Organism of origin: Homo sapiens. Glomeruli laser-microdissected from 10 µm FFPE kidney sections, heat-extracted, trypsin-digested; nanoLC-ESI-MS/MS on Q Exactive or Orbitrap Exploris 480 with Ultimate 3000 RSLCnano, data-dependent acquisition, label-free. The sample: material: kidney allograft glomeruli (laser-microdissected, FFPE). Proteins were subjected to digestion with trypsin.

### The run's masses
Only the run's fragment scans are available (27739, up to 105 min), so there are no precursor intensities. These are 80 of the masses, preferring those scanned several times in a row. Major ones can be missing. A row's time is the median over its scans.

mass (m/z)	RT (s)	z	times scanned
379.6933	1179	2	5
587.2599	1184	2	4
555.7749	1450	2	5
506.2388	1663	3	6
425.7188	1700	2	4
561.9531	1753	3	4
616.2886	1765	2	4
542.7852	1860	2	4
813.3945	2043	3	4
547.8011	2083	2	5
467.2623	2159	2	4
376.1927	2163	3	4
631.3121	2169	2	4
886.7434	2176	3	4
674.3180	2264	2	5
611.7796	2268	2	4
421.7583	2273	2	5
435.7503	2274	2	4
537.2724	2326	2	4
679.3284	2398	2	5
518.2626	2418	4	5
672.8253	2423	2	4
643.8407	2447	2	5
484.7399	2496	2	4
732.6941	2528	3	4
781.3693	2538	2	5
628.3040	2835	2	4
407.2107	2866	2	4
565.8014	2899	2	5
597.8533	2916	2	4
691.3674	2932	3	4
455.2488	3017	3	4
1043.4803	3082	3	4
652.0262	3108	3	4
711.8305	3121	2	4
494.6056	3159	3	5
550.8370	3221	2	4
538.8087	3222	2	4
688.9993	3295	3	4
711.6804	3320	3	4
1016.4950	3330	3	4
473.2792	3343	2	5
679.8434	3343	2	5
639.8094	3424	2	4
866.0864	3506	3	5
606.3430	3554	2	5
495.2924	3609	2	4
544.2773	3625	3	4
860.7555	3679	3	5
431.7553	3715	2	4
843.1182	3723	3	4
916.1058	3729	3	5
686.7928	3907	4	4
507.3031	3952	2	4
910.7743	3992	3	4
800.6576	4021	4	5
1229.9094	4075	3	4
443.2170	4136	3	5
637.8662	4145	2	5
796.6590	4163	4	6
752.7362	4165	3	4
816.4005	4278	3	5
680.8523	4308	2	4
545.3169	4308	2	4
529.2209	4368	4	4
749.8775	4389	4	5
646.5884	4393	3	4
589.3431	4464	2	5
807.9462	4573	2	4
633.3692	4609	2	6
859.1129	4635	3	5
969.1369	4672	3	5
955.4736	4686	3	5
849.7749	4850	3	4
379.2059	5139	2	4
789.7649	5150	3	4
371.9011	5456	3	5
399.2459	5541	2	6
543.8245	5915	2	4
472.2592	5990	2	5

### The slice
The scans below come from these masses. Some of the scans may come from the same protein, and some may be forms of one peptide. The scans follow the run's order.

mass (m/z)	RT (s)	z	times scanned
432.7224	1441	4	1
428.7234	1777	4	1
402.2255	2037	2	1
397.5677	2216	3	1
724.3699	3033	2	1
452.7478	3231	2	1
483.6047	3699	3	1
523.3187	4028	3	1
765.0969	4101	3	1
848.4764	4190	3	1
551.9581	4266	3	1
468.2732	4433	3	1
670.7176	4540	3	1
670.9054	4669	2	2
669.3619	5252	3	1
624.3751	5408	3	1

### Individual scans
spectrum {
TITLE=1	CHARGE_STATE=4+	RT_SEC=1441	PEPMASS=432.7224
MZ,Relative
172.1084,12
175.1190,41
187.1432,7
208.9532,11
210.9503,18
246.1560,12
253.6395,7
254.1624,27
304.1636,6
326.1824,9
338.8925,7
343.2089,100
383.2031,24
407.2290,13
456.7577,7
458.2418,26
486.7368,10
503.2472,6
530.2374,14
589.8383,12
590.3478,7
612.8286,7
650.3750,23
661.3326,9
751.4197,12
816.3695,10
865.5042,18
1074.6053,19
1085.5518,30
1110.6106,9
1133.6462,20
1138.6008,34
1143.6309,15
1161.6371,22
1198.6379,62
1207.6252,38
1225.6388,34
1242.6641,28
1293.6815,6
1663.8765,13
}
Fragment annotation:
175.12,y1 +R
246.16,y2 +A
343.21,y3 +P
172.11,y3^2+
816.37,y7
486.74,y8^2+ +R
1085.55,y9 +L
1198.64,y10 +L
254.16,b2 +RP
383.20,b3 +E
530.24,b4 +M(ox)
456.76,b7^2+ +LLR
1138.60,b9 +PE
1225.64,b10 +S
326.18,y3-NH3
1074.61,b9-CH4SO
1161.64,b10-CH4SO
1207.63,b10-H2O
1110.61,a9
Call: RPEM(ox)LLRPESC(cam)PAR (0.99)
Source protein: Agrin (AGRN, O00468)

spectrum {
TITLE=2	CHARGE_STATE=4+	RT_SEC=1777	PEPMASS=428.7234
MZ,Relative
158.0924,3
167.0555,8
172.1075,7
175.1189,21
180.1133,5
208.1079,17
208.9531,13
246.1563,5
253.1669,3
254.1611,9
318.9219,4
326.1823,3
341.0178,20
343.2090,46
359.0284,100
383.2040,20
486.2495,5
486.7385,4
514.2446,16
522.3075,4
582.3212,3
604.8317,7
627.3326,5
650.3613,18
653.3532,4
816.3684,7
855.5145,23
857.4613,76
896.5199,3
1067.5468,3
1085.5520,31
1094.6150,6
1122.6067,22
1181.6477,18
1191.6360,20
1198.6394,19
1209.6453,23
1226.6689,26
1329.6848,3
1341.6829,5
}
Relative to scan 1, this peptide measures about 16.00 Da lighter. Recurring here: scan 1's y1, y2, y3, y3^2+, y7, y8^2+, y9 and y10. Shifted by that mass: scan 1's b4 to 514.24, b9 to 1122.61, b10 to 1209.65.
Fragment annotation:
175.12,y1 +R
246.16,y2 +A
343.21,y3 +P
172.11,y3^2+
816.37,y7
486.74,y8^2+ +R
1085.55,y9 +L
1198.64,y10 +L
1329.68,y11 +M
254.16,b2 +RP
383.20,b3 +E
514.24,b4 +M
627.33,b5 +L
896.52,b7 +LR
1122.61,b9 +PE
1209.65,b10 +S
158.09,y1-NH3
326.18,y3-NH3
1067.55,y9-H2O
1191.64,b10-H2O
486.25,a4
1094.62,a9
1181.65,a10
Call: RPEMLLRPESC(cam)PAR (0.99)
Source protein: Agrin (AGRN, O00468)

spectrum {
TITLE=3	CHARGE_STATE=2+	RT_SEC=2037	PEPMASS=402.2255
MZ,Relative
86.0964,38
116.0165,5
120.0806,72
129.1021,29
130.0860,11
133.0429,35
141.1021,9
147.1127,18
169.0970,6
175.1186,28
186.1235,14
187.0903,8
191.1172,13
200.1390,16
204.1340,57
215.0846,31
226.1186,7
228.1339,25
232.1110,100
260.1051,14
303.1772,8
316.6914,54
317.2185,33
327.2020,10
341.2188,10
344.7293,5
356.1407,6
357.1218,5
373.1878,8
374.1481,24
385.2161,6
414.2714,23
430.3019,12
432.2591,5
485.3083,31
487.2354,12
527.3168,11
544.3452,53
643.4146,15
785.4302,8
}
Fragment annotation:
147.11,y1 +K
204.13,y2 +G
317.22,y3 +I
430.30,y4 +L
544.35,y5 +N
643.41,y6 +V
260.11,b2 +C(cam)V
374.15,b3 +N
487.24,b4 +L
129.10,y1-H2O
130.09,y1-NH3
186.12,y2-H2O
527.32,y5-NH3
356.14,b3-H2O
357.12,b3-NH3
133.04,a1
232.11,a2
200.14,internal NL-CO
228.13,internal NL
327.20,internal VNL
341.22,internal NLI
86.10,imm L/I
Call: C(cam)VNLIGK (0.99)
Source protein: Fibrillin-1 (FBN1, P35555)

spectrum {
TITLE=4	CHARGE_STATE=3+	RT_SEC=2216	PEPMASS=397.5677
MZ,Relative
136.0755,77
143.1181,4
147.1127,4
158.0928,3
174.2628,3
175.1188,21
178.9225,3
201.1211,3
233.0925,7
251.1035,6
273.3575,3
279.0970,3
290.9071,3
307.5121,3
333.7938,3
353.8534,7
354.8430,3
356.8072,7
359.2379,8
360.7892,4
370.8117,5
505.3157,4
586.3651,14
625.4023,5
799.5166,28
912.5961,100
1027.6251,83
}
Fragment annotation:
175.12,y1 +R
586.37,y6
799.52,y8 +GK(me2)
912.60,y9 +L
1027.63,y10 +D
279.10,b2 +YD
158.09,y1-NH3
505.32,y10-H2O^2+
251.10,a2
136.08,imm Y
Call: YDLGK(me2)GAAVIR (0.85)
Source protein: Agrin (AGRN, O00468)

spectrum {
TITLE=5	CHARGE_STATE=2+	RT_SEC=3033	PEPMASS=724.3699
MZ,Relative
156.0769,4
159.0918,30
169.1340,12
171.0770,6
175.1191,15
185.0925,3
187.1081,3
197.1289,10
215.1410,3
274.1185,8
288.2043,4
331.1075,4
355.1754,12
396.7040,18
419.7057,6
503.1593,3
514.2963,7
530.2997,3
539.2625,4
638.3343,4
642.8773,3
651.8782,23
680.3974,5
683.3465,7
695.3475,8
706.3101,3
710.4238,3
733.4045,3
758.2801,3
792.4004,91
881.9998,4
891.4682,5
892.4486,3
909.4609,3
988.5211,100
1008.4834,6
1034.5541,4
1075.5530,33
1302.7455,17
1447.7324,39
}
Fragment annotation:
175.12,y1 +R
695.35,y6
792.40,y7 +P
396.70,y7^2+
891.47,y8 +V
988.52,y9 +P
1075.55,y10 +S
187.11,b2 +VS
355.18,b3-H2O
539.26,b5-H2O
1447.73,precursor
169.13,internal PV-CO
185.09,internal SP
197.13,internal PV
274.12,internal SW
159.09,imm W
Call: VSWSPVPGATQYR (0.99)
Source protein: Collagen alpha-1(VII) chain (COL7A1, Q02388)

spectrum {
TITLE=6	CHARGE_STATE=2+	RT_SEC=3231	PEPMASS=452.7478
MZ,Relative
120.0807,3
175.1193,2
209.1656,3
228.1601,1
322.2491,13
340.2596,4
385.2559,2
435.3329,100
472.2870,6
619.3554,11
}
Fragment annotation:
175.12,y1 +R
385.26,y3 +PI
472.29,y4 +S
619.36,y5 +F
120.08,imm F
Call: GDIFSPIR (0.99)
Source protein: Collagen alpha-1(VII) chain (COL7A1, Q02388)

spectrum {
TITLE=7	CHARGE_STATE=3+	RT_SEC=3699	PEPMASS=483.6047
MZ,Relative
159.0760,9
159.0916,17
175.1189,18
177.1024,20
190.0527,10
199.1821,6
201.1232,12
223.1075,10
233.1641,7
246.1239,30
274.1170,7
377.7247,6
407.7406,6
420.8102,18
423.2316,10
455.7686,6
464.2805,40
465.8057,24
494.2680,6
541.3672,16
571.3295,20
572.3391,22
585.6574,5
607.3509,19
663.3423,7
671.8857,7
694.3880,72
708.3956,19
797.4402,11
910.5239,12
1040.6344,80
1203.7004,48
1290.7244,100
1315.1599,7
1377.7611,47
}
Fragment annotation:
175.12,y1 +R
407.74,y6^2+
464.28,y7^2+ +L
1040.63,y8 +I
1203.70,y9 +Y
1290.72,y10 +S
1377.76,y11 +S
159.08,b2 +AS
797.44,y6-NH3
910.52,y7-NH3
455.77,y7-NH3^2+
201.12,internal LS
246.12,internal SW-CO
274.12,internal SW
159.09,imm W
Call: ASSYILSWRPLR (0.99)
Source protein: Collagen alpha-1(VII) chain (COL7A1, Q02388)

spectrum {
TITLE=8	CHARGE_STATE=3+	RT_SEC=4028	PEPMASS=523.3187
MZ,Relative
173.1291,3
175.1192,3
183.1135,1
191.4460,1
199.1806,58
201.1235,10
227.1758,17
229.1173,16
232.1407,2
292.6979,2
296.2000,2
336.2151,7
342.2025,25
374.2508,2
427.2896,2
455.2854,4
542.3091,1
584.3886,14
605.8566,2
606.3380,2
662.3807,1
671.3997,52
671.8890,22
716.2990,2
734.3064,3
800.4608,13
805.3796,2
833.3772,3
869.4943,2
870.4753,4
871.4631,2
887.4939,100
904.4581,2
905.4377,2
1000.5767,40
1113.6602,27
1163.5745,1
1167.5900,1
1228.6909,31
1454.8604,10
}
Fragment annotation:
175.12,y1 +R
232.14,y2 +G
374.25,y3 +K(me)
584.39,y5 +PI
292.70,y5^2+
336.22,y6^2+ +S
800.46,y7 +E
887.49,y8 +S
1000.58,y9 +I
1113.66,y10 +L
1228.69,y11 +D
671.40,y12^2+ +L
1454.86,y13 +I
227.18,b2 +II
455.29,b4 +LD
869.49,y8-H2O
870.48,y8-NH3
606.34,y11-NH3^2+
662.38,y12-H2O^2+
199.18,a2
427.29,a4
173.13,internal IS-CO
183.11,internal IS-H2O
201.12,internal IS
229.12,internal LD
342.20,internal ILD
Call: IILDLISESPIK(me)GR (0.90)
Source protein: Heterogeneous nuclear ribonucleoprotein K (HNRNPK, P61978)

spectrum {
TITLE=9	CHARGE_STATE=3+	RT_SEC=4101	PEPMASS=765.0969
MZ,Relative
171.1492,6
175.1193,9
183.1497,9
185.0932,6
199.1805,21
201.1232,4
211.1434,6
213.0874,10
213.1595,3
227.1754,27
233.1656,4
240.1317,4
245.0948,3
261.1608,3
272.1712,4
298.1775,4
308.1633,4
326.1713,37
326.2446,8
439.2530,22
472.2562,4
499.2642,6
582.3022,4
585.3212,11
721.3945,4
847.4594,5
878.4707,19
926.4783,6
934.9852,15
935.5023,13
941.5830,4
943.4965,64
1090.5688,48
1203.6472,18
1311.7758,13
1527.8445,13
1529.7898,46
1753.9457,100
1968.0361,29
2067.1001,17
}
Fragment annotation:
175.12,y1 +R
941.58,y8
1311.78,y11 +EQL
1527.84,y13 +TD
1753.95,y15 +PE
934.99,y16^2+ +D
1968.04,y17 +V
2067.10,y18 +V
227.18,b2 +LL
326.24,b3 +V
926.48,y16-NH3^2+
199.18,a2
185.09,internal DP-CO
213.09,internal DP
213.16,internal LV
Call: LLVVDPETDEQLQK(me)LGVQVR (0.35)
Source protein: Na(+)/H(+) exchange regulatory cofactor NHE-RF1 (NHERF1, O14745), if the peptide is right

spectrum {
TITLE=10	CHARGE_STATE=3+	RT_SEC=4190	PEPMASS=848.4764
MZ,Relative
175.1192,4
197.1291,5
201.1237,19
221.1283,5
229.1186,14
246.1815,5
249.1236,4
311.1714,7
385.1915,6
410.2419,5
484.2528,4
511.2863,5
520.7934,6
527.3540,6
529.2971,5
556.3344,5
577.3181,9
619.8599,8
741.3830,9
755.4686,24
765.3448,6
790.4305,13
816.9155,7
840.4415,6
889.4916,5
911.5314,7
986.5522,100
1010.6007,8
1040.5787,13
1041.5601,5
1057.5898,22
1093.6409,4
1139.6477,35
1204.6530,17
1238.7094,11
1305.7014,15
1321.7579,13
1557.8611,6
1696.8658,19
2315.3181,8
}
Fragment annotation:
246.18,y2 +VK
577.32,y5 +TTE
790.43,y7 +NV
889.49,y8 +V
986.55,y9 +P
1057.59,y10 +A
529.30,y10^2+
1204.65,y11 +F
1305.70,y12 +T
2315.32,y22
229.12,b2 +VE
755.47,b7
1040.58,b10 +PGM
520.79,b10^2+
1139.65,b11 +V
1238.71,b12 +V
619.86,b12^2+
1557.86,b15 +TFA
1321.76,b13-H2O
201.12,a2
197.13,internal PV
221.13,internal TF-CO
249.12,internal TF
311.17,internal PVN
385.19,internal PGMV
410.24,internal PVNV
511.29,internal PVNVT
Call: VETGVLK(me2)PGMVVTFAPVNVTTEVK (0.80)
Source protein: Elongation factor 1-alpha 1 (EEF1A1, P68104) (or a close relative), if the peptide is right

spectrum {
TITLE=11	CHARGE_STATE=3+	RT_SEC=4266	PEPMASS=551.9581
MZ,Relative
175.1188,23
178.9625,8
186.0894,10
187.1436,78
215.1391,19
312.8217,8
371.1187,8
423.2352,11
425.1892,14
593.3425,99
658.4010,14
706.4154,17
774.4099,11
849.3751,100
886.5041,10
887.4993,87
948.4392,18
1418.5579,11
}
Fragment annotation:
175.12,y1 +R
423.24,y3 +TF
593.34,y5 +GL
706.42,y6 +L
849.38,b7
425.19,b7^2+
948.44,b8 +V
187.14,internal LT-CO
215.14,internal LT
Call: YGREDLDVLGLTFR (0.55) / YGRDDLEVIGLTFR (0.35)
More than one peptide fits the precursor and some of the fragments.

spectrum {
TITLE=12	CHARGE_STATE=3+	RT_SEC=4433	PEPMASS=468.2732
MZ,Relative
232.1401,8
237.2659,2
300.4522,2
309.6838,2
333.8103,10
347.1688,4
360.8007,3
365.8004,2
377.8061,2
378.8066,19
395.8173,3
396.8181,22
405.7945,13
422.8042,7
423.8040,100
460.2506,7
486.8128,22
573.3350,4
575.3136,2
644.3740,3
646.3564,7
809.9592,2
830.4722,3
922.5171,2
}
Fragment annotation:
232.14,y2 +GR
347.17,y3 +D
460.25,y4 +L
573.34,y5 +L
644.37,y6 +A
575.31,b5
646.36,b6 +A
830.47,b8 +LA
Call: GK(me)DFLALALLDGR (0.70) / GKD(me)FLALALLDGR (0.10)
Too few site-determining ions to place the modification firmly.
Source protein: Agrin (AGRN, O00468)

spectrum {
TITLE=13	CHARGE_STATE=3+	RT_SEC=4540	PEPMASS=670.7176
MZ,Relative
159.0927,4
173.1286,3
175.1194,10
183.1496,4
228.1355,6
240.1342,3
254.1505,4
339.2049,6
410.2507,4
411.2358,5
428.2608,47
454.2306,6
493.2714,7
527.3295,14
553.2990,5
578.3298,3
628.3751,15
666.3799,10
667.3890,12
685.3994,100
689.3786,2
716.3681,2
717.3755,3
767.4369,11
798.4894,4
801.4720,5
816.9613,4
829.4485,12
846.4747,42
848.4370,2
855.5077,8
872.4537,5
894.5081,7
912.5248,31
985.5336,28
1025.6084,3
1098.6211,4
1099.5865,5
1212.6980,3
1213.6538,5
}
Fragment annotation:
175.12,y1 +R
428.26,y4 +PVG
527.33,y5 +V
628.38,y6 +T
685.40,y7 +G
798.49,y8 +I
855.51,y9 +G
912.52,y10 +G
1025.61,y11 +I
666.38,b6
829.45,b7 +Y
985.53,b8 +K(fo)
493.27,b8^2+
1098.62,b9 +I
578.33,b10^2+ +G
410.25,y4-H2O
411.24,y4-NH3
667.39,y7-H2O
894.51,y10-H2O
183.15,a2
228.14,internal IGG
254.15,internal PVG
339.20,internal PLQ
454.23,internal PLQD
553.30,internal PLQDV
Call: LPLQDVYK(fo)IGGIGTVPVGR (0.90)
Source protein: Elongation factor 1-alpha 1 (EEF1A1, P68104) (or a close relative)

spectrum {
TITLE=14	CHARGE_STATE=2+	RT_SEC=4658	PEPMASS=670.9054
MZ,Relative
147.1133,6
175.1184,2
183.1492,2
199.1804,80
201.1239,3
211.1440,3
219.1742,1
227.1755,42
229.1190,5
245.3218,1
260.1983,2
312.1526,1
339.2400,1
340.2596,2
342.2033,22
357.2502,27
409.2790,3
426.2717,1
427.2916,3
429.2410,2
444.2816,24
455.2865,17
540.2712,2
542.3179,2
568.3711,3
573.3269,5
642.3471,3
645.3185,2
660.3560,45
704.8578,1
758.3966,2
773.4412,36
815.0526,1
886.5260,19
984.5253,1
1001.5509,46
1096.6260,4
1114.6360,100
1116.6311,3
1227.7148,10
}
Compared with scan 8, this peptide measures about 227.14 Da lighter. Recurring here: that scan's b2 and b4. Moved by the same mass: that scan's y3 to 147.11 (y1 here), y5 to 357.25 (y3 here), y7 to 573.33 (y5 here), y8 to 660.36 (y6 here), y9 to 773.44 (y7 here).
Fragment annotation:
147.11,y1 +K
260.20,y2 +I
357.25,y3 +P
444.28,y4 +S
573.33,y5 +E
660.36,y6 +S
773.44,y7 +I
886.53,y8 +L
1001.55,y9 +D
1114.64,y10 +L
1227.71,y11 +I
227.18,b2 +II
340.26,b3 +L
455.29,b4 +D
568.37,b5 +L
339.24,y3-H2O
426.27,y4-H2O
642.35,y6-H2O
984.53,y9-NH3
1096.63,y10-H2O
199.18,a2
427.29,a4
183.15,internal PI-CO
201.12,internal IS
211.14,internal PI
229.12,internal LD
342.20,internal ILD
Call: IILDLISESPIK (0.99)
Source protein: Heterogeneous nuclear ribonucleoprotein K (HNRNPK, P61978)

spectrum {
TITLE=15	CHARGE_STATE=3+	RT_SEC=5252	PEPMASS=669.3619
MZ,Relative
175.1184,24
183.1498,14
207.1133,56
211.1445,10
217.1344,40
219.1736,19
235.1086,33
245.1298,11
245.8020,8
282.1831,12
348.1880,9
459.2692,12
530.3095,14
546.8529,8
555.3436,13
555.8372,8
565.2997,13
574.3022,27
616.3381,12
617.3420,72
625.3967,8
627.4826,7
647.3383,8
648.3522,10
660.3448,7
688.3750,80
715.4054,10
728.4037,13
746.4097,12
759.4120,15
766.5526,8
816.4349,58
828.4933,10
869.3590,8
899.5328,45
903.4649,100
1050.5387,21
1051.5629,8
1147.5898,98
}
Fragment annotation:
175.12,y1 +R
459.27,y4 +QGV
530.31,y5 +A
617.34,y6 +S
688.38,y7 +A
759.41,y8 +A
816.43,y9 +G
903.46,y10 +S
1050.54,y11 +F
1147.59,y12 +P
574.30,y12^2+
235.11,b2 +SF
348.19,b3 +L
647.34,b6 +EGL
746.41,b7 +V
565.30,y12-H2O^2+
728.40,b7-H2O
207.11,a2
183.15,internal LP-CO
211.14,internal LP
217.13,internal PF-CO
245.13,internal PF
Call: SFLEGLVLPFSGAASAQGVR (0.99)
Source protein: Collagen alpha-1(VII) chain (COL7A1, Q02388)

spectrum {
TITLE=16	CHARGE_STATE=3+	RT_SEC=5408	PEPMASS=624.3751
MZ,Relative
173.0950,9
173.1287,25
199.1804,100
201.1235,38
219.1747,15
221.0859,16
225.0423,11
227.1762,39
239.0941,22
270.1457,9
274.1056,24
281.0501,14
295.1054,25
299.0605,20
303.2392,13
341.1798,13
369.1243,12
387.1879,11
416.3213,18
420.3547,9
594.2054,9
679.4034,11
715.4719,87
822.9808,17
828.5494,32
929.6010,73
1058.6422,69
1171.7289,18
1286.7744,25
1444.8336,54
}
Fragment annotation:
303.24,y2 +K(me2)K
416.32,y3 +L
715.47,y6 +GEI
828.55,y7 +I
929.60,y8 +T
1058.64,y9 +E
1171.73,y10 +I
1286.77,y11 +D
679.40,y12^2+ +A
1444.83,y13 +S
822.98,y15^2+ +SI
227.18,b2 +IL
199.18,a2
173.13,internal LS-CO
201.12,internal LS
274.11,internal SAD
387.19,internal ISAD
Call: ILSISADIETIGEILK(me2)K (0.80) / ILSISADIETIGEILKK(me2) (0.10)
Too few site-determining ions to place the modification firmly.
Source protein: Heterogeneous nuclear ribonucleoprotein K (HNRNPK, P61978)

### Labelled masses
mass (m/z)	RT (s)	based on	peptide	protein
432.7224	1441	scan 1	RPEM(ox)LLRPESC(cam)PAR	AGRN
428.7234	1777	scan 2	RPEMLLRPESC(cam)PAR	AGRN
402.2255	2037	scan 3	C(cam)VNLIGK	FBN1
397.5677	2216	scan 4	YDLGK(me2)GAAVIR	AGRN
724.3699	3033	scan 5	VSWSPVPGATQYR	COL7A1
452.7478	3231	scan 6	GDIFSPIR	COL7A1
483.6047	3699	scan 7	ASSYILSWRPLR	COL7A1
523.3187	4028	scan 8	IILDLISESPIK(me)GR	HNRNPK
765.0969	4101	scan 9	LLVVDPETDEQLQK(me)LGVQVR (only a guess)	NHERF1, if the peptide is right
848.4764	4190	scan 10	VETGVLK(me2)PGMVVTFAPVNVTTEVK (uncertain)	EEF1A1 (or a close relative), if the peptide is right
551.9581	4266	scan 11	YGREDLDVLGLTFR (uncertain)	-
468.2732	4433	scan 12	GK(me)DFLALALLDGR (site uncertain)	AGRN
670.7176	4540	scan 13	LPLQDVYK(fo)IGGIGTVPVGR	EEF1A1 (or a close relative)
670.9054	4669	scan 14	IILDLISESPIK	HNRNPK
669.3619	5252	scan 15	SFLEGLVLPFSGAASAQGVR	COL7A1
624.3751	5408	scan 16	ILSISADIETIGEILK(me2)K (site uncertain)	HNRNPK

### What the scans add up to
- Scans 1, 2, 4 and 12: 3 peptides of Agrin (AGRN, O00468). These scans cover residues 339-352, 1417-1429 and 1704-1714 of its 2068 residues.
- Scans 5, 6, 7 and 15: 4 peptides of Collagen alpha-1(VII) chain (COL7A1, Q02388). These scans cover residues 59-78, 526-538, 982-993 and 1171-1178 of its 2944 residues.
- Scans 8, 14 and 16: 3 peptides of Heterogeneous nuclear ribonucleoprotein K (HNRNPK, P61978). These scans cover residues 87-103 and 208-221 of its 463 residues.